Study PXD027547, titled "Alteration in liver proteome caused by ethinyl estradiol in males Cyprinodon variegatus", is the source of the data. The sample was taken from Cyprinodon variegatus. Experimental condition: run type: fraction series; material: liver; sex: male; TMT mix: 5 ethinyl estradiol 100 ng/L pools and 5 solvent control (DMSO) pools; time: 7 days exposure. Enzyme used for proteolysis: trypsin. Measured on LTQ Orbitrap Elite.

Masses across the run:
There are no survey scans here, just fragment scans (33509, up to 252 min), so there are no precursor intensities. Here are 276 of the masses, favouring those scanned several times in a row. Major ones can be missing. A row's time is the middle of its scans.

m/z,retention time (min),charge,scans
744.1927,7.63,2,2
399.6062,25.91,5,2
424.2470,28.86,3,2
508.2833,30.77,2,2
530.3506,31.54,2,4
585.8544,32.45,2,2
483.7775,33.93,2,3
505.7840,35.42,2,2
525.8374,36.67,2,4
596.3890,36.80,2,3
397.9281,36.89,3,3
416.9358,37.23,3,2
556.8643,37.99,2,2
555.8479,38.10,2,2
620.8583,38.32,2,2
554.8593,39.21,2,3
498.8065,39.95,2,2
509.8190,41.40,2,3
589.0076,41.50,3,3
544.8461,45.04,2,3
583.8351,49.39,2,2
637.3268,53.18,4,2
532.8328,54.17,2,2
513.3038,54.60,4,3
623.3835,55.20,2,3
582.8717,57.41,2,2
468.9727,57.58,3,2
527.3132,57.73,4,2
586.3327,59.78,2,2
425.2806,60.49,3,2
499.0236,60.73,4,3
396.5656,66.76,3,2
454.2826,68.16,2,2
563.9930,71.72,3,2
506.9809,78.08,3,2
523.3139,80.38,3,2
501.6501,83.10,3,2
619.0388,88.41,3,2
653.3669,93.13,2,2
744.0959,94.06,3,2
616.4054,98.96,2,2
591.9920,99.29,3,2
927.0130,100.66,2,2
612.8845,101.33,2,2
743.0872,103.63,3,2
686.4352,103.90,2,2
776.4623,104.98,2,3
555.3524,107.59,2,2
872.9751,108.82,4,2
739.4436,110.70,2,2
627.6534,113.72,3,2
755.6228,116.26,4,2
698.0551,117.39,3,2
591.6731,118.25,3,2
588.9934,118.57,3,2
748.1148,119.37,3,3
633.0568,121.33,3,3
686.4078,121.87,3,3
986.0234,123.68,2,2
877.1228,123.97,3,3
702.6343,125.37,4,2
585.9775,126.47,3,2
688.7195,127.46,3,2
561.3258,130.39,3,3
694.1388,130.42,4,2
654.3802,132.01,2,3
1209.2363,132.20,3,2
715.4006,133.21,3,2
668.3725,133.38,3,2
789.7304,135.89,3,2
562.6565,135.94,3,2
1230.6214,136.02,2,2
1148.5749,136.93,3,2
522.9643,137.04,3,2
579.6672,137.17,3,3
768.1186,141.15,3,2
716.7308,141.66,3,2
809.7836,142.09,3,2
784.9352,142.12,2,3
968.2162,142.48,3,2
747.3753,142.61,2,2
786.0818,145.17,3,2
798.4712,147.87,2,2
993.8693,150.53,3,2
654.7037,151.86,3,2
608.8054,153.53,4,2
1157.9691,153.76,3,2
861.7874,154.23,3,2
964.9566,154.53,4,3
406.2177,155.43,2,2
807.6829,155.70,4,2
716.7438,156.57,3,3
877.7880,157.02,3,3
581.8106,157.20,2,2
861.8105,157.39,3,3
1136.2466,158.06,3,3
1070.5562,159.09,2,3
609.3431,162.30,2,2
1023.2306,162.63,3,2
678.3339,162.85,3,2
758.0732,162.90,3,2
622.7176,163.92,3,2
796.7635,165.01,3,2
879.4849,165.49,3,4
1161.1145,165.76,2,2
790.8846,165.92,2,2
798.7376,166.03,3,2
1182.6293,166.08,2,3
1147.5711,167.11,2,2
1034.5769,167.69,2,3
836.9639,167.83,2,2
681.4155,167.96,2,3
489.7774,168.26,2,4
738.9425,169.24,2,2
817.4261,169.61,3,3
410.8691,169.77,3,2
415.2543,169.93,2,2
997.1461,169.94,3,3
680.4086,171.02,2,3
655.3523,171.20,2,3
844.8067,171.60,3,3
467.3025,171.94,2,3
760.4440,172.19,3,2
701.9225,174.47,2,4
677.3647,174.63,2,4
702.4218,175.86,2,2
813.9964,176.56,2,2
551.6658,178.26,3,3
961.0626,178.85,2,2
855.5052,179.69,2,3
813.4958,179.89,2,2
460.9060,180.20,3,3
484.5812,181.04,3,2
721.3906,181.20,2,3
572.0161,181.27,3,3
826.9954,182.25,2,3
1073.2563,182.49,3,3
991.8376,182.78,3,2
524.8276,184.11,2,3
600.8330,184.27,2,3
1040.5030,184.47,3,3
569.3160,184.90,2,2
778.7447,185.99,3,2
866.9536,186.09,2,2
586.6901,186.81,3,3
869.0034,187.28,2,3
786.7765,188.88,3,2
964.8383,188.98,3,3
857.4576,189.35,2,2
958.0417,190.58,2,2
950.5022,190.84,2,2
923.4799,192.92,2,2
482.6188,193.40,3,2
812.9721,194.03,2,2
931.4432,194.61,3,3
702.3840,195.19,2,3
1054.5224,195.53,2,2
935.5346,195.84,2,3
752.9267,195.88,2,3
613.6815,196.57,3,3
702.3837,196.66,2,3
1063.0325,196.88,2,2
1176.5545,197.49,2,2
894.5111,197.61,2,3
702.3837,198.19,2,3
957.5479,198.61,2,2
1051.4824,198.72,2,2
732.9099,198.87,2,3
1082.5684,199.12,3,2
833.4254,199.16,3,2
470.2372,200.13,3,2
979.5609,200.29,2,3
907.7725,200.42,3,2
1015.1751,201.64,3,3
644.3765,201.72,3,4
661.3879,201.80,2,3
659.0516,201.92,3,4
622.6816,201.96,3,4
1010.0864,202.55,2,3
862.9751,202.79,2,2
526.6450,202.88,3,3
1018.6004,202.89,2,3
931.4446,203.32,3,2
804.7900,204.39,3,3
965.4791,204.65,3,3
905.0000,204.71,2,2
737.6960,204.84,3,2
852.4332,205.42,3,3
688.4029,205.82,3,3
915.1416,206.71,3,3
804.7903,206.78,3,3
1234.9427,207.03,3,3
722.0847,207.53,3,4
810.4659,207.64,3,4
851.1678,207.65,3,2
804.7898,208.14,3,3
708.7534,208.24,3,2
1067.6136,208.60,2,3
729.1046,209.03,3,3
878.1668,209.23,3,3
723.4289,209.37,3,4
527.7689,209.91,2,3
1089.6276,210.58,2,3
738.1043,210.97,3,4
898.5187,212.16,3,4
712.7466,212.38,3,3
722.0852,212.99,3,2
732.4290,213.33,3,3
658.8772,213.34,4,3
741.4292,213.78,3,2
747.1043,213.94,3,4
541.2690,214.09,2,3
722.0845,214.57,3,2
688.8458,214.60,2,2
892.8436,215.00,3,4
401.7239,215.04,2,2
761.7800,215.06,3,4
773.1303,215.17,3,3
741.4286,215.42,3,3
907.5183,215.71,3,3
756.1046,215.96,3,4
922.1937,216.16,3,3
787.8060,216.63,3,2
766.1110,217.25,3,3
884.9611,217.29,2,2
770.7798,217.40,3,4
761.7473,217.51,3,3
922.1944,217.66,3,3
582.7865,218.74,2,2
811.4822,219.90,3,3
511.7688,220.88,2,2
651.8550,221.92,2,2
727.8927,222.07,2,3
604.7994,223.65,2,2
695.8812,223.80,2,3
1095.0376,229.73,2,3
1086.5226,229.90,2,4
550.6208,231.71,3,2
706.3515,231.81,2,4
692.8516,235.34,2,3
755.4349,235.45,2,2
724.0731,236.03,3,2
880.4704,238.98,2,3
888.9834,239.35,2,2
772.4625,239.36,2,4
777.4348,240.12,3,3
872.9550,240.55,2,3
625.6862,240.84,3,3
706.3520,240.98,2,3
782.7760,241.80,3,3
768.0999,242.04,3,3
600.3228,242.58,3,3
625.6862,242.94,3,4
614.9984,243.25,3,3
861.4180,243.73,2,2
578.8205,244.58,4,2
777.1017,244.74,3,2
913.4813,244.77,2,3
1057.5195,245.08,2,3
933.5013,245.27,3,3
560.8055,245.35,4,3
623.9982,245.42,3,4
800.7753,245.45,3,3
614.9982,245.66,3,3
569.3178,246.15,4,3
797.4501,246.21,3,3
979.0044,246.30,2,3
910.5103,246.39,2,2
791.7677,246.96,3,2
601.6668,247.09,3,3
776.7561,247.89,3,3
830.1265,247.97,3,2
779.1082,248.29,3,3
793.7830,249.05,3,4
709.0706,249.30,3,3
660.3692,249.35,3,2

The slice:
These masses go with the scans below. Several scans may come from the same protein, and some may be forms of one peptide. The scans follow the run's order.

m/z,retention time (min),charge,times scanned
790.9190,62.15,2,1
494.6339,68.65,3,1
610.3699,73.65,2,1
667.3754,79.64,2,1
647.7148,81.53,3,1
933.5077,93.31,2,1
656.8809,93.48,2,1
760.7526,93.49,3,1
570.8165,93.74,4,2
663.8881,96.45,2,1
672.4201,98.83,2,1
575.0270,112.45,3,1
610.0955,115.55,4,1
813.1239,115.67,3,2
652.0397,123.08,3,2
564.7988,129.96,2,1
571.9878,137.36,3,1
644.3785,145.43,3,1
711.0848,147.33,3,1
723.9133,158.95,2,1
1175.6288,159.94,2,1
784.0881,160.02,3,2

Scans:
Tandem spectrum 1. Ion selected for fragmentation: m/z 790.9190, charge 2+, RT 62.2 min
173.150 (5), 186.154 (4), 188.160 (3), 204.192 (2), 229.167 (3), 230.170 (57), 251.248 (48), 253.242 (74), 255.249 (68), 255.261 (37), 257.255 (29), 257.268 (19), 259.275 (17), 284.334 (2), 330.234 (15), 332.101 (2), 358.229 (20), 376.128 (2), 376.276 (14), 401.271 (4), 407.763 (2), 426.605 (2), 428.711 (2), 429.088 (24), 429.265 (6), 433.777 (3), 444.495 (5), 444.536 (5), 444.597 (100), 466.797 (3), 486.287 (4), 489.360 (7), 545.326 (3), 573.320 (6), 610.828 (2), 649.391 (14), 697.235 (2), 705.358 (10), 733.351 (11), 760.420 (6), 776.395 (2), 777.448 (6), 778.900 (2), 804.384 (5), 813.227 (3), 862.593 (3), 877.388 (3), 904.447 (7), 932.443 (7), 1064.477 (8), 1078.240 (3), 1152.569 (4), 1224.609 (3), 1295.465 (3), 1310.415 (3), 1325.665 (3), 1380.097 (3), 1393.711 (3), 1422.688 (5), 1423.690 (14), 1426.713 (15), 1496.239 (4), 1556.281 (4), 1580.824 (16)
Ions assigned: 376.276 = y1 +K[+229.1629], 489.360 = y2 +L, 649.391 = y3 +C[+57.0215], 777.448 = y4 +Q, 1152.569 = y8, 358.229 = b1 +[+229.1629]-Q, 429.265 = b2 +A, 486.287 = b3 +G, 573.320 = b4 +S, 733.351 = b5 +C[+57.0215], 804.384 = b6 +A, 932.443 = b7 +Q, 760.420 = y4-NH3, 330.234 = a1, 401.271 = a2, 545.326 = a4, 705.358 = a5, 776.395 = a6, 904.447 = a7, 1580.824 = prec, 230.170 = tag ion
First choice: [+229.1629]-QAGSC[+57.0215]AQC[+57.0215]LK[+229.1629]
ID confidence: 99%
Source protein: Barrier-to-autointegration factor-like protein (A0A3Q2CDU2)

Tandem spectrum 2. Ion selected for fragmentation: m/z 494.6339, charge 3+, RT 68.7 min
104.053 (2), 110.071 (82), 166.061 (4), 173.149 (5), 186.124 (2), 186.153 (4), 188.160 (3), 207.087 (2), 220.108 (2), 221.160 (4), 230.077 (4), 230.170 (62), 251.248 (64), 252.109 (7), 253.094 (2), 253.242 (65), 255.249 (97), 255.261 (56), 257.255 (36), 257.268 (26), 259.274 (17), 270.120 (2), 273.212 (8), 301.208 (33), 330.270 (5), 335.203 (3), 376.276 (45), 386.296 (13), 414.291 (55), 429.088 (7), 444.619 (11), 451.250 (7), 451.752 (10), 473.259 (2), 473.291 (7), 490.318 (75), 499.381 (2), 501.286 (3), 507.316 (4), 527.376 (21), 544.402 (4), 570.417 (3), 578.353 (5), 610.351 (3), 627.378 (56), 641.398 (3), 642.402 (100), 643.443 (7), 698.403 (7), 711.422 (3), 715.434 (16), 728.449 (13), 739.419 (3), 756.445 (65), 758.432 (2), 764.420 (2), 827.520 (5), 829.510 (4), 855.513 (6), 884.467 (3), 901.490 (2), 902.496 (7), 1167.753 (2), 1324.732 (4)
Ions assigned: 376.276 = y1 +K[+229.1629], 490.318 = y2 +N, 627.378 = y3 +H, 301.208 = b1 +[+229.1629]-A, 414.291 = b2 +I, 527.376 = b3 +I, 642.402 = b4 +D, 756.445 = b5 +N, 855.513 = b6 +V, 473.291 = y2-NH3, 610.351 = y3-NH3, 739.419 = b5-NH3, 273.212 = a1, 386.296 = a2, 499.381 = a3, 728.449 = a5, 827.520 = a6, 230.077 = internal DN, 252.109 = internal HN, 110.071 = imm H, 230.170 = tag ion
First choice: [+229.1629]-AIIDNVHNK[+229.1629]
ID confidence: 99%
Source protein: Ethanolamine-phosphate phospho-lyase (A0A3Q2GM32)

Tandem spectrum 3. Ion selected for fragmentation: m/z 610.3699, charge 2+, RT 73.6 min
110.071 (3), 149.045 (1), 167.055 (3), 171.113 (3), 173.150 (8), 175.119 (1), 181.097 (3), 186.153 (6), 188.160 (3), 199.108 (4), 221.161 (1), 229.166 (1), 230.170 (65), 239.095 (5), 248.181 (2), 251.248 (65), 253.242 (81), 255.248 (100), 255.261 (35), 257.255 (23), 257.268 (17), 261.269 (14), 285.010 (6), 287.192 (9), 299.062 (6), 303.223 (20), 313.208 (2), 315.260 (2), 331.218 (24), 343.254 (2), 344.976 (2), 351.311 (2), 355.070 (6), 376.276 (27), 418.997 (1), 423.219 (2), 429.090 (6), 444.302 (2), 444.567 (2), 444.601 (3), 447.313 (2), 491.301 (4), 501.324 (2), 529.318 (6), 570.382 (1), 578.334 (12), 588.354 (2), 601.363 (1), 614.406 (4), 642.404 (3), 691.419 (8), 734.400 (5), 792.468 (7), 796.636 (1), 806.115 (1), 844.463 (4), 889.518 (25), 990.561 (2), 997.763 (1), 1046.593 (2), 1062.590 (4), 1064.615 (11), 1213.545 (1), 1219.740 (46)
Ions assigned: 376.276 = y1 +K[+229.1629], 491.301 = y2 +D, 578.334 = y3 +S, 691.419 = y4 +L, 792.468 = y5 +T, 889.518 = y6 +P, 331.218 = b1 +[+229.1629]-T, 529.318 = b3 +PT, 642.404 = b4 +L, 844.463 = b6 +SD, 303.223 = a1, 501.324 = a3, 614.406 = a4, 601.363 = prec-H2O++, 230.170 = tag ion
First choice: [+229.1629]-TPTLSDK[+229.1629]
ID confidence: 90%
Source protein: Cytochrome P450 1A (A0A3Q2CQH2)

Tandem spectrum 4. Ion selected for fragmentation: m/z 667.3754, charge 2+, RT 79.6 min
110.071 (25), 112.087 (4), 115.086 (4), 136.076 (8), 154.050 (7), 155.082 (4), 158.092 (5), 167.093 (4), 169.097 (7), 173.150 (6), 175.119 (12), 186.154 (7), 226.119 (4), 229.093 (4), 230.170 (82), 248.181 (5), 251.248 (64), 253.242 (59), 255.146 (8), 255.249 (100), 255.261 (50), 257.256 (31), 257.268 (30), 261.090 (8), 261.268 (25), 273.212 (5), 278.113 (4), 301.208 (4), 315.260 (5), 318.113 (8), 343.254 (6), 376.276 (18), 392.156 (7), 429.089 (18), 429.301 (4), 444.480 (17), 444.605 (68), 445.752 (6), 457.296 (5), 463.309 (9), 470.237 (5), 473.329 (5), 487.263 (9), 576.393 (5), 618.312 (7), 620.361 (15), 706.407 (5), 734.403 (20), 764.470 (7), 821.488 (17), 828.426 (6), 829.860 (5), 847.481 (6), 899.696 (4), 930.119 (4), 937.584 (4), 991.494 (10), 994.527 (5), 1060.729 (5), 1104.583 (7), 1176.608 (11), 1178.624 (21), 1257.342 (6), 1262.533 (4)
Ions assigned: 175.119 = y1 +R, 487.263 = y5, 828.426 = y8 +NNI, 991.494 = y9 +Y, 343.254 = b1 +[+229.1629]-I, 620.361 = b3 +YN, 734.403 = b4 +N, 847.481 = b5 +I, 158.092 = y1-NH3, 470.237 = y5-NH3, 315.260 = a1, 706.407 = a4, 112.087 = imm R-NH3, 136.076 = imm Y, 230.170 = tag ion
First choice: [+229.1629]-IYNNIPAGSR
ID confidence: 90%
Source protein: ATP-dependent clpX-like chaperone, mitochondrial (A0A3Q2DQP9)

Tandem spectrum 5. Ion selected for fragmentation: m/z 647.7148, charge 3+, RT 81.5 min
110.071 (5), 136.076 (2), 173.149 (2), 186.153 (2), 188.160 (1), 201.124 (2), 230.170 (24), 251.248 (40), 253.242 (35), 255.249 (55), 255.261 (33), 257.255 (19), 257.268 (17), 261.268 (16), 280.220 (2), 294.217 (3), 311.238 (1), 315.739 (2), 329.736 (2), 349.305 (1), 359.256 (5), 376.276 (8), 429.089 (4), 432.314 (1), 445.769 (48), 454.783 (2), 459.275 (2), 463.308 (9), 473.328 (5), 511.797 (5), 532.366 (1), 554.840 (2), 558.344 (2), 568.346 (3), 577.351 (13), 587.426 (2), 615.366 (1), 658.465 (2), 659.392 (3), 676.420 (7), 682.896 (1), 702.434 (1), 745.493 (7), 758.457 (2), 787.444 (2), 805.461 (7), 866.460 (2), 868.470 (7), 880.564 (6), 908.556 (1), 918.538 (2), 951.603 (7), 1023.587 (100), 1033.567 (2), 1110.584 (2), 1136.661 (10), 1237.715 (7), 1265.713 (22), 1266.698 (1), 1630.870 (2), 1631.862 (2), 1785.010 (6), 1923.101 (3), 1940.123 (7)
Ions assigned: 376.276 = y1 +K[+229.1629], 463.308 = y2 +S, 577.351 = y3 +N, 676.420 = y4 +V, 805.461 = y5 +E, 918.538 = y6 +I, 1033.567 = y7 +D, 587.426 = b1 +[+229.1629]-K[+229.1629], 294.217 = b1++, 658.465 = b2 +A, 329.736 = b2++, 745.493 = b3 +S, 908.556 = b4 +Y, 454.783 = b4++, 1023.587 = b5 +D, 1136.661 = b6 +I, 1265.713 = b7 +E, 682.896 = b8++ +V, 659.392 = y4-NH3, 787.444 = y5-H2O, 880.564 = a4, 1237.715 = a7, 136.076 = imm Y, 230.170 = tag ion
First choice: [+229.1629]-K[+229.1629]ASYDIEVNSK[+229.1629]
ID confidence: 99%
Source protein: Flotillin (A0A3Q2G6T6)

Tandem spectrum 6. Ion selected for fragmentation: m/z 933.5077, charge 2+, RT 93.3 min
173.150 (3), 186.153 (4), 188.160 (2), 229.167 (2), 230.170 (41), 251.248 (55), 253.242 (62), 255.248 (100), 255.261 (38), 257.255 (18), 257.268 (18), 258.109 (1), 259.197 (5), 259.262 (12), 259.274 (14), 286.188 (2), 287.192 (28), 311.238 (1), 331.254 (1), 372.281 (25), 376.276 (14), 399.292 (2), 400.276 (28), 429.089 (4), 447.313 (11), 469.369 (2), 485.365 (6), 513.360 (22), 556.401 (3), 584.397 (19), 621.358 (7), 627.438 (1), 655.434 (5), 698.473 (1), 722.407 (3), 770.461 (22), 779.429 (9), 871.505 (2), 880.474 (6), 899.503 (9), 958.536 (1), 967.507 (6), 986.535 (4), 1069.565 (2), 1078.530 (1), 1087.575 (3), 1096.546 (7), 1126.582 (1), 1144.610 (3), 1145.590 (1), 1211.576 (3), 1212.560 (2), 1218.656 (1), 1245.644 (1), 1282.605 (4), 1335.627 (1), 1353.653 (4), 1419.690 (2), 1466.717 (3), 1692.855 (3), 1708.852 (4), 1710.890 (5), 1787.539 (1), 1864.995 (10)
Ions assigned: 376.276 = y1 +K[+229.1629], 447.313 = y2 +A, 722.407 = y4 +SM[+57.0215], 779.429 = y5 +G, 880.474 = y6 +T, 967.507 = y7 +S, 1096.546 = y8 +E, 1211.576 = y9 +D, 1282.605 = y10 +A, 1353.653 = y11 +A, 287.192 = b1 +[+229.1629]-G, 400.276 = b2 +I, 513.360 = b3 +L, 584.397 = b4 +A, 655.434 = b5 +A, 770.461 = b6 +D, 899.503 = b7 +E, 986.535 = b8 +S, 1087.575 = b9 +T, 1144.610 = b10 +G, 1419.690 = b12 +SM[+57.0215], 1078.530 = y8-H2O, 1069.565 = b9-H2O, 259.197 = a1, 372.281 = a2, 485.365 = a3, 556.401 = a4, 627.438 = a5, 871.505 = a7, 958.536 = a8, 258.109 = internal AAD, 230.170 = tag ion
First choice: [+229.1629]-GILAADESTGSM[+57.0215]AK[+229.1629]
ID confidence: 75%
Other candidates: none of these [25%]
Source protein: Fructose-bisphosphate aldolase (A0A3Q2CGC9), if the peptide is right

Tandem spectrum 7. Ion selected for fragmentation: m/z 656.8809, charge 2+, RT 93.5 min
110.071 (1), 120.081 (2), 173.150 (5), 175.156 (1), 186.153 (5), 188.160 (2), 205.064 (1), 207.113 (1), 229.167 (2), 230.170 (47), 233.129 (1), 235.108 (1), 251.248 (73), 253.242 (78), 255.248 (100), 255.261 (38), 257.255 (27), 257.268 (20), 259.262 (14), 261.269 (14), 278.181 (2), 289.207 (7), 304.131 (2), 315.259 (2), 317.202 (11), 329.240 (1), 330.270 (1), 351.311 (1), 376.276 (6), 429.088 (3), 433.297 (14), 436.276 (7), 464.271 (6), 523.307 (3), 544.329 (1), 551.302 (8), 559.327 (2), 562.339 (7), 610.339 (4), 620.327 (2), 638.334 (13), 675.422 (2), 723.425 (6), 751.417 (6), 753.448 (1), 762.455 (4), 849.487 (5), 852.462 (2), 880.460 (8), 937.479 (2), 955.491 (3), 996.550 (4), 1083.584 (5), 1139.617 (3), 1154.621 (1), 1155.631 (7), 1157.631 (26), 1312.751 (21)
Ions assigned: 376.276 = y1 +K[+229.1629], 433.297 = y2 +G, 562.339 = y3 +E, 675.422 = y4 +L, 762.455 = y5 +S, 849.487 = y6 +S, 996.550 = y7 +F, 317.202 = b1 +[+229.1629]-S, 464.271 = b2 +F, 551.302 = b3 +S, 638.334 = b4 +S, 751.417 = b5 +L, 880.460 = b6 +E, 937.479 = b7 +G, 544.329 = y3-H2O, 620.327 = b4-H2O, 289.207 = a1, 436.276 = a2, 523.307 = a3, 610.339 = a4, 723.425 = a5, 852.462 = a6, 1312.751 = prec, 120.081 = imm F, 230.170 = tag ion
First choice: [+229.1629]-SFSSLEGK[+229.1629]
ID confidence: 99%
Source protein: Cytochrome P450 1A (A0A3Q2CQH2)

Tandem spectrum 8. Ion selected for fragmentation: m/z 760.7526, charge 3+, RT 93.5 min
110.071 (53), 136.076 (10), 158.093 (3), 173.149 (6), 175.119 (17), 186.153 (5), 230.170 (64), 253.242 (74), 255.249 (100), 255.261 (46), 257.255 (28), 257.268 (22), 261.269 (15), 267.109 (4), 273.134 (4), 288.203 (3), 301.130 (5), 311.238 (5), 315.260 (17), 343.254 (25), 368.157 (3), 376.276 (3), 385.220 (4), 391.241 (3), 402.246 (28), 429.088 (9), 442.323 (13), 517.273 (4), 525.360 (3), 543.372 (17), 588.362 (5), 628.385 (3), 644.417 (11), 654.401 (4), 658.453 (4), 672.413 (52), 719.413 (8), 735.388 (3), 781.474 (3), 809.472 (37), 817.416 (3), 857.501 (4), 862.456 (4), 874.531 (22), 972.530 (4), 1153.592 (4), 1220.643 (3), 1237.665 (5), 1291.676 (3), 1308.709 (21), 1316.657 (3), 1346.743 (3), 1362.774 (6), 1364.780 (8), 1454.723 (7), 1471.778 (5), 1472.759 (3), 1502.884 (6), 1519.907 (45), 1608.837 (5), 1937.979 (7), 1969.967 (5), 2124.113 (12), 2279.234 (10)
Ions assigned: 175.119 = y1 +R, 288.203 = y2 +I, 402.246 = y3 +N, 517.273 = y4 +D, 874.531 = y5 +K[+229.1629], 1237.665 = y8 +TFD, 1308.709 = y9 +A, 1471.778 = y10 +Y, 1608.837 = y11 +H, 1937.979 = y14 +VTE, 343.254 = b1 +[+229.1629]-I, 442.323 = b2 +V, 543.372 = b3 +T, 672.413 = b4 +E, 809.472 = b5 +H, 972.530 = b6 +Y, 158.093 = y1-NH3, 385.220 = y3-NH3, 857.501 = y5-NH3, 1220.643 = y8-NH3, 525.360 = b3-H2O, 654.401 = b4-H2O, 315.260 = a1, 644.417 = a4, 781.474 = a5, 267.109 = internal EH, 273.134 = internal HY-CO, 301.130 = internal HY, 368.157 = internal TEH, 735.388 = internal FDK[+229.1629]D, 110.071 = imm H, 136.076 = imm Y, 230.170 = tag ion
First choice: [+229.1629]-IVTEHYATFDK[+229.1629]DNIR
ID confidence: 99%
Source protein: Cytochrome P450 1A (A0A3Q2CQH2)

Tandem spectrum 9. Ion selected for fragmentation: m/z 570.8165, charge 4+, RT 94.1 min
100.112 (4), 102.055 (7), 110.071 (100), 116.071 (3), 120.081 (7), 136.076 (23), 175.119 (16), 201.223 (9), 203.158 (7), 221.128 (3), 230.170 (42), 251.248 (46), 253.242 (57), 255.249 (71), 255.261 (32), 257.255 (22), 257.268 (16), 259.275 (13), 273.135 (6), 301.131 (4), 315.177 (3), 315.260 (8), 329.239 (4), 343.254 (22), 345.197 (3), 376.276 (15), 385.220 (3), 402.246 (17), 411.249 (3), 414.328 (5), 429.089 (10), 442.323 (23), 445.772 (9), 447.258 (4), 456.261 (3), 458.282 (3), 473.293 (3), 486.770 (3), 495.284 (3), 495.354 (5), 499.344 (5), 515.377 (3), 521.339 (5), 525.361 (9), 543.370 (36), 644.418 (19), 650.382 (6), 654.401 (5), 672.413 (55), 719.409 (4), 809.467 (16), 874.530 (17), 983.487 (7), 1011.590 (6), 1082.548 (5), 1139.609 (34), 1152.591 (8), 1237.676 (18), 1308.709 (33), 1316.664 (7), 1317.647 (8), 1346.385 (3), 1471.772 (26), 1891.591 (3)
The same neutral mass as scan 8, in a different charge state. The peaks in common include scan 8's b4, b5, y1, y3, y5, y8, y9 and y10.
Ions assigned: 175.119 = y1 +R, 402.246 = y3 +NI, 874.530 = y5 +K[+229.1629]D, 495.284 = y6++ +D, 1237.676 = y8 +TF, 1308.709 = y9 +A, 1471.772 = y10 +Y, 343.254 = b1 +[+229.1629]-I, 442.323 = b2 +V, 543.370 = b3 +T, 672.413 = b4 +E, 809.467 = b5 +H, 486.770 = b6++ +Y, 385.220 = y3-NH3, 525.361 = b3-H2O, 654.401 = b4-H2O, 315.260 = a1, 414.328 = a2, 515.377 = a3, 644.418 = a4, 273.135 = internal HY-CO, 301.131 = internal HY, 473.293 = internal DK[+229.1629], 102.055 = imm E, 110.071 = imm H, 120.081 = imm F, 136.076 = imm Y, 230.170 = tag ion
First choice: [+229.1629]-IVTEHYATFDK[+229.1629]DNIR
ID confidence: 99%
Source protein: Cytochrome P450 1A (A0A3Q2CQH2)

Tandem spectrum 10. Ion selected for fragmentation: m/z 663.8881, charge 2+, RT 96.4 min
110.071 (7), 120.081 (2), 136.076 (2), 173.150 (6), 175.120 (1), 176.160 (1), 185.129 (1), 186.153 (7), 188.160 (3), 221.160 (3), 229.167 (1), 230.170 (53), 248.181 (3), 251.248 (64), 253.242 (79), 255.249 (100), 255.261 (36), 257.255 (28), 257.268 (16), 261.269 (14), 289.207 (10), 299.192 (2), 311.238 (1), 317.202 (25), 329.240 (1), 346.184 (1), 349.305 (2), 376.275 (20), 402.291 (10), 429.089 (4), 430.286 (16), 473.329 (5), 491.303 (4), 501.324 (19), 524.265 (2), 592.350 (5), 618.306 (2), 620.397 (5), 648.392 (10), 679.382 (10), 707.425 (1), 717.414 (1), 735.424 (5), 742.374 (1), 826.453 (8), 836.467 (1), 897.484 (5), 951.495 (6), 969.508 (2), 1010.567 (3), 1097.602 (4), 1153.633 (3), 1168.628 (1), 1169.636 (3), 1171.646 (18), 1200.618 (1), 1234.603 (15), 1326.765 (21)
Ions assigned: 376.275 = y1 +K[+229.1629], 491.303 = y2 +D, 592.350 = y3 +T, 679.382 = y4 +S, 826.453 = y5 +F, 897.484 = y6 +A, 1010.567 = y7 +L, 317.202 = b1 +[+229.1629]-S, 430.286 = b2 +L, 501.324 = b3 +A, 648.392 = b4 +F, 735.424 = b5 +S, 836.467 = b6 +T, 951.495 = b7 +D, 717.414 = b5-H2O, 289.207 = a1, 402.291 = a2, 473.329 = a3, 620.397 = a4, 707.425 = a5, 1326.765 = prec, 120.081 = imm F, 230.170 = tag ion
First choice: [+229.1629]-SLAFSTDK[+229.1629]
ID confidence: 99%
Source protein: Cytochrome P450 1A (A0A3Q2CQH2)

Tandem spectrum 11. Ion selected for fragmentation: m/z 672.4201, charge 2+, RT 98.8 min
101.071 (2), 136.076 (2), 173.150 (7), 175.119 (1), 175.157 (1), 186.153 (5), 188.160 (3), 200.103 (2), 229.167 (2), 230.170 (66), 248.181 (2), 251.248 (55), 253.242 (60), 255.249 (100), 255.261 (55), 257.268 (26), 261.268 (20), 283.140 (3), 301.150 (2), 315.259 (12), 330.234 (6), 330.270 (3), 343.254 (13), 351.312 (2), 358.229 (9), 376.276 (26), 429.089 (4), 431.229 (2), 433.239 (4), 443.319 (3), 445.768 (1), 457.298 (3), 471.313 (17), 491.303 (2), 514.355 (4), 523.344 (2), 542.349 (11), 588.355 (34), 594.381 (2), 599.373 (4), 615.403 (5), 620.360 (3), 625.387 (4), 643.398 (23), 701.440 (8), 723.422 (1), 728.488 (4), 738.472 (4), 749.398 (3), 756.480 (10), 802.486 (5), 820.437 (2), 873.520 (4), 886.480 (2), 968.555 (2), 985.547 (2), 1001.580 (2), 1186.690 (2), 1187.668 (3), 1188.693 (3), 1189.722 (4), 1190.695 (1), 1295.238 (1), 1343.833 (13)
Ions assigned: 376.276 = y1 +K[+229.1629], 491.303 = y2 +D, 588.355 = y3 +P, 701.440 = y4 +L, 802.486 = y5 +T, 873.520 = y6 +A, 1001.580 = y7 +Q, 343.254 = b1 +[+229.1629]-L, 471.313 = b2 +Q, 542.349 = b3 +A, 643.398 = b4 +T, 756.480 = b5 +L, 968.555 = b7 +PD, 625.387 = b4-H2O, 738.472 = b5-H2O, 315.259 = a1, 443.319 = a2, 514.355 = a3, 615.403 = a4, 728.488 = a5, 1343.833 = prec, 283.140 = internal QAT-H2O, 301.150 = internal QAT, 101.071 = imm Q, 230.170 = tag ion
First choice: [+229.1629]-LQATLPDK[+229.1629]
ID confidence: 99%
Source protein: Ethanolamine-phosphate phospho-lyase (A0A3Q2GM32)
Likely co-fragmented peptide: [+229.1629]-QVYEAFK[+229.1629], 2+, precursor 671.89. Ions: 457.298 = b2, 523.344 = y2, 594.381 = y3, 620.360 = b3, 723.422 = y4, 749.398 = b4, 820.437 = b5

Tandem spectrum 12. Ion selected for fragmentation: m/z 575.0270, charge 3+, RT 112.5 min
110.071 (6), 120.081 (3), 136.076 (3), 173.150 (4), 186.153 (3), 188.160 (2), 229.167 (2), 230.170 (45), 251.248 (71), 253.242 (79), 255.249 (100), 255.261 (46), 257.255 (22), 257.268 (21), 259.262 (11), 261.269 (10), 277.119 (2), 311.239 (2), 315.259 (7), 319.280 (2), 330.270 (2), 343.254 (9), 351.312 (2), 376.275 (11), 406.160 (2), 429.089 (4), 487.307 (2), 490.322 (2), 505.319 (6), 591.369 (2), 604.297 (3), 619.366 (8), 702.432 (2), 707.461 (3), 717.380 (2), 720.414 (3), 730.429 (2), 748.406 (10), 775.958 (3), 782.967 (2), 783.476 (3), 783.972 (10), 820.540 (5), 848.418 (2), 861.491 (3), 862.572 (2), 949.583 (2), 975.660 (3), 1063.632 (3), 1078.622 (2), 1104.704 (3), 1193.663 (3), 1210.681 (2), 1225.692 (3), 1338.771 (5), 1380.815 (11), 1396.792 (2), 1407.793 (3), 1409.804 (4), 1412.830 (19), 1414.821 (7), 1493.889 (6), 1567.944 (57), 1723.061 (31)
Ions assigned: 376.275 = y1 +K[+229.1629], 505.319 = y2 +E, 862.572 = y3 +K[+229.1629], 975.660 = y4 +I, 1104.704 = y5 +E, 1380.815 = y7 +FE, 343.254 = b1 +[+229.1629]-L, 490.322 = b2 +F, 619.366 = b3 +E, 748.406 = b4 +E, 861.491 = b5 +I, 487.307 = y2-H2O, 315.259 = a1, 591.369 = a3, 720.414 = a4, 1723.061 = prec, 120.081 = imm F, 230.170 = tag ion
First choice: [+229.1629]-LFEEIK[+229.1629]EK[+229.1629]
ID confidence: 90%
Source protein: Cytochrome P450 1A (A0A3Q2CQH2)

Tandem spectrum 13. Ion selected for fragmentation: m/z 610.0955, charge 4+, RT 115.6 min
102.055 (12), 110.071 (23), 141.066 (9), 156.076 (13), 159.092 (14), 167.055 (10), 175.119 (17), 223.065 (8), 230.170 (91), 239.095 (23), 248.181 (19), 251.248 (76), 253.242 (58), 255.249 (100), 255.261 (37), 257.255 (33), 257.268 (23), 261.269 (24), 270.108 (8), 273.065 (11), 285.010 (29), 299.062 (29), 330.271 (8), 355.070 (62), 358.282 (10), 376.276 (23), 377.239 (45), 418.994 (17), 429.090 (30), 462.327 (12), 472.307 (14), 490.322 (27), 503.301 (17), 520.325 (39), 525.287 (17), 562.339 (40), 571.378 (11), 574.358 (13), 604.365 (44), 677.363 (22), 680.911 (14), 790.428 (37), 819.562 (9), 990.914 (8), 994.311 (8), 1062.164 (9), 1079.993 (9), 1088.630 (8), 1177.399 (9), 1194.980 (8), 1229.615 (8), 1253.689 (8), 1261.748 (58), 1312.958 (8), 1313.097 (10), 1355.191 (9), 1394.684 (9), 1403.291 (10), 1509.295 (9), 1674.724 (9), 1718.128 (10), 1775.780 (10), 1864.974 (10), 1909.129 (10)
Ions assigned: 376.276 = y1 +K[+229.1629], 562.339 = y3 +GE, 677.363 = y4 +D, 574.358 = y6++ +K[+229.1629]L, 1261.748 = y7 +N, 680.911 = y8++ +V, 377.239 = b1 +[+229.1629]-F, 490.322 = b2 +L, 604.365 = b3 +N, 790.428 = b5 +AD, 472.307 = b2-H2O, 462.327 = a2, 571.378 = internal VNK[+229.1629], 102.055 = imm E, 230.170 = tag ion
First choice: [+229.1629]-FLNADGTEVNK[+229.1629]LDGEK[+229.1629]
ID confidence: 99%
Source protein: Cytochrome P450 1A (A0A3Q2CQH2)

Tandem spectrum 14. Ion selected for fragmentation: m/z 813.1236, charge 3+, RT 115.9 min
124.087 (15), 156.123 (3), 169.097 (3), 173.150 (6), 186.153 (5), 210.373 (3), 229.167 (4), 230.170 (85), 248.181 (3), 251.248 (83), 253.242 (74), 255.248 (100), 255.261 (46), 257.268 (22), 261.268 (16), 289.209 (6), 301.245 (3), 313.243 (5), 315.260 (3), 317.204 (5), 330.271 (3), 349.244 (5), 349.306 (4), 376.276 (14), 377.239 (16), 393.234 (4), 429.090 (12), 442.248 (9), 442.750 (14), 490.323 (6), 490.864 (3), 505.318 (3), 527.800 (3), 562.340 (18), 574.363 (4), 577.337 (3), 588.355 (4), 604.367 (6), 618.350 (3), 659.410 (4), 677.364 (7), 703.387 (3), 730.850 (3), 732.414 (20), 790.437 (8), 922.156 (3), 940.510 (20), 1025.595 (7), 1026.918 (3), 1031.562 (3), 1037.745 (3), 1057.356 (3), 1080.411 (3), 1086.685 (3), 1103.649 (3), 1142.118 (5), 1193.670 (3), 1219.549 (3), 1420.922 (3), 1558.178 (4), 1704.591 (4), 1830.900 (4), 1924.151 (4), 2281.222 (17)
Same neutral mass as scan 13, in a different charge state and at about the same time. Shared peaks include scan 13's b1, b2, b3, b5, y1, y3, y4 and y6++.
Ions assigned: 376.276 = y1 +K[+229.1629], 505.318 = y2 +E, 562.340 = y3 +G, 677.364 = y4 +D, 574.363 = y6++ +K[+229.1629]L, 377.239 = b1 +[+229.1629]-F, 490.323 = b2 +L, 604.367 = b3 +N, 790.437 = b5 +AD, 349.244 = a1, 230.170 = tag ion
First choice: [+229.1629]-FLNADGTEVNK[+229.1629]LDGEK[+229.1629]
ID confidence: 90%
Source protein: Cytochrome P450 1A (A0A3Q2CQH2)

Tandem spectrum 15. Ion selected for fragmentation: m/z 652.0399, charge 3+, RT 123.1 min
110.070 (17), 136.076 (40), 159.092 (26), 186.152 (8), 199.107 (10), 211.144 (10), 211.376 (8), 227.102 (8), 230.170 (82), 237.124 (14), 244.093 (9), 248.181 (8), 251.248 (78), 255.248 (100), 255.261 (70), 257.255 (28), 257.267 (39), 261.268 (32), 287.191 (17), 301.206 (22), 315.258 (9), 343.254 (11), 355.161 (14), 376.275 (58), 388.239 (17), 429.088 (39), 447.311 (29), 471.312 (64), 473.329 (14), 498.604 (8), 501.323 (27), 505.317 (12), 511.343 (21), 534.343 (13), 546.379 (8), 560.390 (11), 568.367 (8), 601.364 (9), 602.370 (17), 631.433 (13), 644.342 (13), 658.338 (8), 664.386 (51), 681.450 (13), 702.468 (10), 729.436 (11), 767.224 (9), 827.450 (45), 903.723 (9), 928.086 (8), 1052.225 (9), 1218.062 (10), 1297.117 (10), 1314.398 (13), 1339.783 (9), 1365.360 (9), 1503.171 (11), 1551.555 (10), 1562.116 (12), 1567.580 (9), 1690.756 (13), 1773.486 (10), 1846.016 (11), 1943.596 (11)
Ions assigned: 376.275 = y1 +K[+229.1629], 447.311 = y2 +A, 560.390 = y3 +I, 631.433 = y4 +A, 702.468 = y5 +A, 301.206 = b1 +[+229.1629]-A, 388.239 = b2 +S, 501.323 = b3 +L, 664.386 = b4 +Y, 827.450 = b5 +Y, 473.329 = a3, 355.161 = internal PEQ, 136.076 = imm Y, 230.170 = tag ion
First choice: [+229.1629]-ASLYYPEQAAAIAK[+229.1629]
ID confidence: 99%
Source protein: MICOS complex subunit (A0A3Q2E0I7)

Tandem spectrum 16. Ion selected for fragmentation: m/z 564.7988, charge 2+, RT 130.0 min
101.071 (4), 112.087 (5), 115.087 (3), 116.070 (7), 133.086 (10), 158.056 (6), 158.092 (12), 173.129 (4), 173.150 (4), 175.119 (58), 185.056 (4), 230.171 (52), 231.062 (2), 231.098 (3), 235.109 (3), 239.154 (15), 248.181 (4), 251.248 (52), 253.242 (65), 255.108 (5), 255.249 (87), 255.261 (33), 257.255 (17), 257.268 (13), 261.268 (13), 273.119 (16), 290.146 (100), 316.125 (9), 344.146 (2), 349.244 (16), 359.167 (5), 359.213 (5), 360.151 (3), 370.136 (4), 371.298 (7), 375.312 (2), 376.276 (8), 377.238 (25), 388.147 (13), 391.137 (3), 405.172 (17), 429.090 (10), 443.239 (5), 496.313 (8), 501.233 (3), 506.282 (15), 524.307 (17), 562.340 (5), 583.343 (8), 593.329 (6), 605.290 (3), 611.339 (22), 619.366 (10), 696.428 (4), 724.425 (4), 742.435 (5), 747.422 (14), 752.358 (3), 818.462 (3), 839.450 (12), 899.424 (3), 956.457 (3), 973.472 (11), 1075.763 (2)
Ions assigned: 175.119 = y1 +R, 290.146 = y2 +D, 405.172 = y3 +N[+0.9840], 605.290 = y5 +SL, 752.358 = y6 +F, 377.238 = b1 +[+229.1629]-F, 524.307 = b2 +F, 611.339 = b3 +S, 724.425 = b4 +L, 839.450 = b5 +N[+0.9840], 158.092 = y1-NH3, 273.119 = y2-NH3, 388.147 = y3-NH3, 501.233 = y4-NH3, 593.329 = b3-H2O, 349.244 = a1, 496.313 = a2, 583.343 = a3, 696.428 = a4, 344.146 = internal LN[+0.9840]D, 112.087 = imm R-NH3, 230.171 = tag ion
First choice: [+229.1629]-FFSLN[+0.9840]DR
ID confidence: 99%
Source protein: Cytochrome P450 1A (A0A3Q2CQH2)

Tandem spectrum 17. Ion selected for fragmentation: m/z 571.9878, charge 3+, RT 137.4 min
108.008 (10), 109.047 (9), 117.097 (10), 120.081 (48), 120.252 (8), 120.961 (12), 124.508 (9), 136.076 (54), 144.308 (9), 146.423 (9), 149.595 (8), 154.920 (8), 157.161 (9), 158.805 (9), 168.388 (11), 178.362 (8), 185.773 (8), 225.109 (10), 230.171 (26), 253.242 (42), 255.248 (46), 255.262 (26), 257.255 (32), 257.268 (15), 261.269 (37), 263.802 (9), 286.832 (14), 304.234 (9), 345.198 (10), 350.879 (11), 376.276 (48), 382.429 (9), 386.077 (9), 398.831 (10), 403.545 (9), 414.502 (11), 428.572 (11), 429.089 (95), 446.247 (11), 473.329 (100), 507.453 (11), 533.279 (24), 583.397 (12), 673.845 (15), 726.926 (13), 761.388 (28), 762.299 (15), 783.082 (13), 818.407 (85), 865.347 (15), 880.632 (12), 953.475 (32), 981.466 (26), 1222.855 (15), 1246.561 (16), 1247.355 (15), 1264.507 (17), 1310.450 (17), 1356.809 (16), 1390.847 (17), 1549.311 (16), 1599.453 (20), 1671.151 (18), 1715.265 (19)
Ions assigned: 376.276 = y1 +K[+229.1629], 473.329 = y2 +P, 345.198 = b1 +[+229.1629]-D, 446.247 = b2 +T, 533.279 = b3 +S, 761.388 = b5 +LN[+0.9840], 818.407 = b6 +G, 981.466 = b7 +Y, 953.475 = a7, 120.081 = imm F, 136.076 = imm Y, 230.171 = tag ion
First choice: [+229.1629]-DTSLN[+0.9840]GYFIPK[+229.1629]
ID confidence: 98%
Source protein: Cytochrome P450 1A (A0A3Q2CQH2)

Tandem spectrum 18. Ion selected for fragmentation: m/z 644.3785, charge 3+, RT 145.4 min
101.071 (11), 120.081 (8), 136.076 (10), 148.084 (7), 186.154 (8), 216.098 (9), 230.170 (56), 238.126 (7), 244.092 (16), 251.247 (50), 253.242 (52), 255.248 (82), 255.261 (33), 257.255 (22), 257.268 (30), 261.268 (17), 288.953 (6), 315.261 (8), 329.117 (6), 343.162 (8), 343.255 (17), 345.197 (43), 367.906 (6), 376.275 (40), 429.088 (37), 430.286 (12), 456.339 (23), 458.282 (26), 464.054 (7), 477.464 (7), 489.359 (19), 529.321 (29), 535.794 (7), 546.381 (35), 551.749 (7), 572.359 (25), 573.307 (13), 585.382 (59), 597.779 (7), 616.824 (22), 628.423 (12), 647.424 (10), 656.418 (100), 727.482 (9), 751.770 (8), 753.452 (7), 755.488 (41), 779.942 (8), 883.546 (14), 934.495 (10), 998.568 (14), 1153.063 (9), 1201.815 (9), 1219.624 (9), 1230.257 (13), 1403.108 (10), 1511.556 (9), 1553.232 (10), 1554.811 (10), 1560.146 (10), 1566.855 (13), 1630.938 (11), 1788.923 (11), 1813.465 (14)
Ions assigned: 376.275 = y1 +K[+229.1629], 489.359 = y2 +I, 546.381 = y3 +G, 647.424 = y4 +T, 343.255 = b1 +[+229.1629]-L, 456.339 = b2 +L, 585.382 = b3 +E, 656.418 = b4 +A, 755.488 = b5 +V, 883.546 = b6 +Q, 998.568 = b7 +D, 458.282 = y7-H2O++, 315.261 = a1, 628.423 = a4, 343.162 = internal VQD, 101.071 = imm Q, 230.170 = tag ion
First choice: [+229.1629]-LLEAVQDATNTGIK[+229.1629]
ID confidence: 99%
Source protein: Methionine aminopeptidase 2 (METAP2, A0A3Q2FXX8)

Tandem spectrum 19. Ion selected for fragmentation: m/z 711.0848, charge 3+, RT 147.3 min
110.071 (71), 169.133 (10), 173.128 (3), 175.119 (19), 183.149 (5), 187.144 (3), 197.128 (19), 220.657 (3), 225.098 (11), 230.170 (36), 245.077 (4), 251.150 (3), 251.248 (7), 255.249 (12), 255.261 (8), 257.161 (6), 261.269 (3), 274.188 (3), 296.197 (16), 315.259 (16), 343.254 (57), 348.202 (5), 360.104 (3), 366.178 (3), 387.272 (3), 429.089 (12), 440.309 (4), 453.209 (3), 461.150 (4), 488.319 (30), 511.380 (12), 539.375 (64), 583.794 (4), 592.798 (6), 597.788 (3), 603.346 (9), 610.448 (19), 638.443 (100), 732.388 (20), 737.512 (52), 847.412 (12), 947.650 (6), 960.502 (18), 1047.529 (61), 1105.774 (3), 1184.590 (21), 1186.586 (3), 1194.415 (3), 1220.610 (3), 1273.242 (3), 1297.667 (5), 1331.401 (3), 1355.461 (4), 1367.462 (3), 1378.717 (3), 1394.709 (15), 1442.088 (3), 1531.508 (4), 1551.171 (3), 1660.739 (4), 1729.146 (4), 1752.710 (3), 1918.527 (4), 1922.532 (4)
Ions assigned: 175.119 = y1 +R, 274.188 = y2 +V, 387.272 = y3 +L, 488.319 = y4 +T, 603.346 = y5 +D, 732.388 = y6 +E, 847.412 = y7 +D, 960.502 = y8 +L, 1047.529 = y9 +S, 1184.590 = y10 +H, 592.798 = y10++, 1297.667 = y11 +L, 343.254 = b1 +[+229.1629]-L, 440.309 = b2 +P, 539.375 = b3 +V, 638.443 = b4 +V, 737.512 = b5 +V, 947.650 = b7 +PL, 257.161 = y2-NH3, 583.794 = y10-H2O++, 315.259 = a1, 511.380 = a3, 610.448 = a4, 169.133 = internal PV-CO, 197.128 = internal PV, 225.098 = internal HS, 245.077 = internal DE, 251.150 = internal LH, 296.197 = internal PVV, 348.202 = internal PLH, 360.104 = internal DED, 453.209 = internal HSLD, 461.150 = internal DEDT, 110.071 = imm H, 230.170 = tag ion
First choice: [+229.1629]-LPVVVPLHSLDEDTLVR
ID confidence: 99%
Source protein: ATP-dependent clpX-like chaperone, mitochondrial (A0A3Q2DQP9)

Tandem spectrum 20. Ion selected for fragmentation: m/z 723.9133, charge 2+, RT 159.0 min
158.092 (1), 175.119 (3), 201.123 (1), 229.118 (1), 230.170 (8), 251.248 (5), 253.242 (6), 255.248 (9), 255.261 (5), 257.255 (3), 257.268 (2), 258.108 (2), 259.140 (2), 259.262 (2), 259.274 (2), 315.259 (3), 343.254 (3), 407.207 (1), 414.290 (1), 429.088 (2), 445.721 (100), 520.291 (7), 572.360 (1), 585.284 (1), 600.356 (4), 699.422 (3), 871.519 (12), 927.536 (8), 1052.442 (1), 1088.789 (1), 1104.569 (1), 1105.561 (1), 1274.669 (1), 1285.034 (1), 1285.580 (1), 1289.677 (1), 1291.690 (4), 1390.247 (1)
Ions assigned: 175.119 = y1 +R, 407.207 = y3 +MT, 520.291 = y4 +I, 1104.569 = y10, 343.254 = b1 +[+229.1629]-L, 414.290 = b2 +A, 600.356 = b4 +GE, 699.422 = b5 +V, 927.536 = b7 +LD, 158.092 = y1-NH3, 259.140 = y2-NH3, 315.259 = a1, 572.360 = a4, 230.170 = tag ion
First choice: [+229.1629]-LAGEVLDIMTR
ID confidence: 99%
Source protein: Flotillin (A0A3Q2G6T6)

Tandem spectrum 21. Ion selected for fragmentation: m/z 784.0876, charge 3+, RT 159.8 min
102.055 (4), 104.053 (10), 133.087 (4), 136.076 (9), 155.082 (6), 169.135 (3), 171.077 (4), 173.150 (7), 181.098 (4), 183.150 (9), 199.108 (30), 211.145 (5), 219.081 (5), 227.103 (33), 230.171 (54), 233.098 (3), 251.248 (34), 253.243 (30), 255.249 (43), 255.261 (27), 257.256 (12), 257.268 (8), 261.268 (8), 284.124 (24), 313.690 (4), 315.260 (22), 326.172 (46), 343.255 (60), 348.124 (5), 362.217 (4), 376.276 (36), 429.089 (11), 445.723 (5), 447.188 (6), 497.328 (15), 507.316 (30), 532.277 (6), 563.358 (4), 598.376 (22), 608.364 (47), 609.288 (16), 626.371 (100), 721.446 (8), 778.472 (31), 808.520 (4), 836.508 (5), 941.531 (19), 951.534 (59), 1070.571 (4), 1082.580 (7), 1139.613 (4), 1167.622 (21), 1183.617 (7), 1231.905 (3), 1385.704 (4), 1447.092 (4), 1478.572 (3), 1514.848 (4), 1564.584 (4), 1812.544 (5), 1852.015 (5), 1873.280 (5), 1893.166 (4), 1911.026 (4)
Ions assigned: 376.276 = y1 +K[+229.1629], 507.316 = y2 +M, 608.364 = y3 +T, 721.446 = y4 +L, 778.472 = y5 +G, 941.531 = y6 +Y, 1070.571 = y7 +E, 1167.622 = y8 +P, 343.255 = b1 +[+229.1629]-L, 497.328 = b3 +PG, 626.371 = b4 +E, 836.508 = b6 +PL, 951.534 = b7 +D, 1082.580 = b8 +M, 1183.617 = b9 +T, 315.260 = a1, 598.376 = a4, 155.082 = internal PG, 181.098 = internal TP-H2O, 183.150 = internal PL-CO, 199.108 = internal TP, 211.145 = internal PL, 227.103 = internal EP, 284.124 = internal PGE, 326.172 = internal PLD, 348.124 = internal DMT, 447.188 = internal PEYG, 609.288 = internal PGEPLD, 102.055 = imm E, 104.053 = imm M, 136.076 = imm Y, 230.171 = tag ion
First choice: [+229.1629]-LPGEPLDMTPEYGLTMK[+229.1629]
ID confidence: 99%
Source protein: Cytochrome P450 1A (A0A3Q2CQH2)

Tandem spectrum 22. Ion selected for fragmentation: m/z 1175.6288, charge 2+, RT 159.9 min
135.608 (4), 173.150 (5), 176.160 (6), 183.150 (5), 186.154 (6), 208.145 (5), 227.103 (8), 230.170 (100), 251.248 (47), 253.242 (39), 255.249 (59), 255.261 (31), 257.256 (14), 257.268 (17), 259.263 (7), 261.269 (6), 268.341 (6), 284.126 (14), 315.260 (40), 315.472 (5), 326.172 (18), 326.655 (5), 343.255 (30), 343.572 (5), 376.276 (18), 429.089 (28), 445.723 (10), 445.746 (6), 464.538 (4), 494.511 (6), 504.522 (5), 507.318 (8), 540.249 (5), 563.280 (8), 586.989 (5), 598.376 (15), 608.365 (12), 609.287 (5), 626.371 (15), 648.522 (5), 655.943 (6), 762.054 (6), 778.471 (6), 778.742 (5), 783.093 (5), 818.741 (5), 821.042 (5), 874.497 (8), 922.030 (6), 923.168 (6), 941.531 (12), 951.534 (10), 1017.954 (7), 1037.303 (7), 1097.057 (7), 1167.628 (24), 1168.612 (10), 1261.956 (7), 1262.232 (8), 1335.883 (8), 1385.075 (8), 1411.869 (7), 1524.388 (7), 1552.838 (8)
Same neutral mass as scan 21, at another charge and at about the same time. Recurring here: scan 21's b4, b7, y1, y2, y3, y5, y6 and y8.
Ions assigned: 376.276 = y1 +K[+229.1629], 507.318 = y2 +M, 608.365 = y3 +T, 778.471 = y5 +GL, 941.531 = y6 +Y, 1167.628 = y8 +PE, 343.255 = b1 +[+229.1629]-L, 626.371 = b4 +PGE, 951.534 = b7 +PLD, 315.260 = a1, 598.376 = a4, 284.126 = internal PGE, 326.172 = internal PLD, 609.287 = internal PGEPLD, 230.170 = tag ion
First choice: [+229.1629]-LPGEPLDMTPEYGLTMK[+229.1629]
ID confidence: 99%
Source protein: Cytochrome P450 1A (A0A3Q2CQH2)

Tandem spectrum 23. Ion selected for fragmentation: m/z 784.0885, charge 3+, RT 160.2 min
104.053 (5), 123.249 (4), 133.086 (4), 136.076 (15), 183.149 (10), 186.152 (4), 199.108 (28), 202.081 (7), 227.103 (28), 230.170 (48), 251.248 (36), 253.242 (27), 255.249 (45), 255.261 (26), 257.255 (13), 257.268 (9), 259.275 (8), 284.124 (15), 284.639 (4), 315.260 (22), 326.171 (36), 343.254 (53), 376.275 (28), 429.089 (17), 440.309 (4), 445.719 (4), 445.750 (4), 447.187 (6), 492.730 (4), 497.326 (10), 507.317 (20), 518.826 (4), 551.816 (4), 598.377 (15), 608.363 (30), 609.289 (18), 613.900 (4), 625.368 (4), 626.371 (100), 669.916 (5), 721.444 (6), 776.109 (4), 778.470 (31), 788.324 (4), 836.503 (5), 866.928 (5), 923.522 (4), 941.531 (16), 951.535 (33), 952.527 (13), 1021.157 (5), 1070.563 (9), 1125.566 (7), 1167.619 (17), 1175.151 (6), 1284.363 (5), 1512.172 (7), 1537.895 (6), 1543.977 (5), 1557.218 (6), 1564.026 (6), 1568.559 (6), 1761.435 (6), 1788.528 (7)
Same neutral mass as scan 22, at another charge and at about the same time. Recurring here: scan 22's b4, b7, y1, y2, y3, y5, y6 and y8.
Ions assigned: 376.275 = y1 +K[+229.1629], 507.317 = y2 +M, 608.363 = y3 +T, 721.444 = y4 +L, 778.470 = y5 +G, 941.531 = y6 +Y, 1070.563 = y7 +E, 1167.619 = y8 +P, 343.254 = b1 +[+229.1629]-L, 440.309 = b2 +P, 497.326 = b3 +G, 626.371 = b4 +E, 836.503 = b6 +PL, 951.535 = b7 +D, 923.522 = y6-H2O, 315.260 = a1, 598.377 = a4, 199.108 = internal TP, 227.103 = internal EP, 284.124 = internal PGE, 326.171 = internal PLD, 447.187 = internal PEYG, 609.289 = internal PGEPLD, 104.053 = imm M, 136.076 = imm Y, 230.170 = tag ion
First choice: [+229.1629]-LPGEPLDMTPEYGLTMK[+229.1629]
ID confidence: 99%
Source protein: Cytochrome P450 1A (A0A3Q2CQH2)

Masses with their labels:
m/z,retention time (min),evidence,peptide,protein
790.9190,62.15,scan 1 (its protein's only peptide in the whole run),[+229.1629]-QAGSC[+57.0215]AQC[+57.0215]LK[+229.1629],Barrier-to-autointegration factor-like protein (A0A3Q2CDU2) (rests on one peptide)
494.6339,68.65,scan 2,[+229.1629]-AIIDNVHNK[+229.1629],Ethanolamine-phosphate phospho-lyase (A0A3Q2GM32)
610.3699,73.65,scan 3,[+229.1629]-TPTLSDK[+229.1629],Cytochrome P450 1A (A0A3Q2CQH2)
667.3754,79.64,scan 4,[+229.1629]-IYNNIPAGSR,"ATP-dependent clpX-like chaperone, mitochondrial (A0A3Q2DQP9)"
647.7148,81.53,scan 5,[+229.1629]-K[+229.1629]ASYDIEVNSK[+229.1629],Flotillin (A0A3Q2G6T6)
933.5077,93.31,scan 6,[+229.1629]-GILAADESTGSM[+57.0215]AK[+229.1629] (uncertain),"Fructose-bisphosphate aldolase (A0A3Q2CGC9), if the peptide is right"
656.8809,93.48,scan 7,[+229.1629]-SFSSLEGK[+229.1629],Cytochrome P450 1A (A0A3Q2CQH2)
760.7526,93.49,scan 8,[+229.1629]-IVTEHYATFDK[+229.1629]DNIR,Cytochrome P450 1A (A0A3Q2CQH2)
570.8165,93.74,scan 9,[+229.1629]-IVTEHYATFDK[+229.1629]DNIR,Cytochrome P450 1A (A0A3Q2CQH2)
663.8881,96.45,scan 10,[+229.1629]-SLAFSTDK[+229.1629],Cytochrome P450 1A (A0A3Q2CQH2)
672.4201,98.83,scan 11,[+229.1629]-LQATLPDK[+229.1629],Ethanolamine-phosphate phospho-lyase (A0A3Q2GM32)
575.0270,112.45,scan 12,[+229.1629]-LFEEIK[+229.1629]EK[+229.1629],Cytochrome P450 1A (A0A3Q2CQH2)
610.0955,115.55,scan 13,[+229.1629]-FLNADGTEVNK[+229.1629]LDGEK[+229.1629],Cytochrome P450 1A (A0A3Q2CQH2)
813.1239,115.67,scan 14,[+229.1629]-FLNADGTEVNK[+229.1629]LDGEK[+229.1629],Cytochrome P450 1A (A0A3Q2CQH2)
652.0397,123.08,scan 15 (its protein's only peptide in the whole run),[+229.1629]-ASLYYPEQAAAIAK[+229.1629],MICOS complex subunit (A0A3Q2E0I7) (rests on one peptide)
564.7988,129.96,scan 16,[+229.1629]-FFSLN[+0.9840]DR,Cytochrome P450 1A (A0A3Q2CQH2)
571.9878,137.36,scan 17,[+229.1629]-DTSLN[+0.9840]GYFIPK[+229.1629],Cytochrome P450 1A (A0A3Q2CQH2)
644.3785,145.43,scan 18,[+229.1629]-LLEAVQDATNTGIK[+229.1629],METAP2
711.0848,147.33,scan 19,[+229.1629]-LPVVVPLHSLDEDTLVR,"ATP-dependent clpX-like chaperone, mitochondrial (A0A3Q2DQP9)"
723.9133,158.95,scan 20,[+229.1629]-LAGEVLDIMTR,Flotillin (A0A3Q2G6T6)
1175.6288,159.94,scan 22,[+229.1629]-LPGEPLDMTPEYGLTMK[+229.1629],Cytochrome P450 1A (A0A3Q2CQH2)
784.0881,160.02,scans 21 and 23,[+229.1629]-LPGEPLDMTPEYGLTMK[+229.1629],Cytochrome P450 1A (A0A3Q2CQH2)

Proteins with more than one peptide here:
- Scans 2 and 11: 2 peptides of Ethanolamine-phosphate phospho-lyase (A0A3Q2GM32). These scans cover residues 22-29 and 123-131 of its 410 residues.
- Scans 3, 7, 8, 9, 10, 12, 13, 14, 16, 17, 21, 22 and 23: 9 peptides of Cytochrome P450 1A (A0A3Q2CQH2). These scans cover residues 125-132, 149-156, 256-262, 270-284, 348-355, 361-367, 398-408, 437-452 and 489-505 of its 521 residues.
- Scans 4 and 19: 2 peptides of ATP-dependent clpX-like chaperone, mitochondrial (A0A3Q2DQP9). These scans cover residues 139-148 and 438-454 of its 571 residues.
- Scans 5 and 20: 2 peptides of Flotillin (A0A3Q2G6T6). These scans cover residues 220-230 and 393-403 of its 427 residues.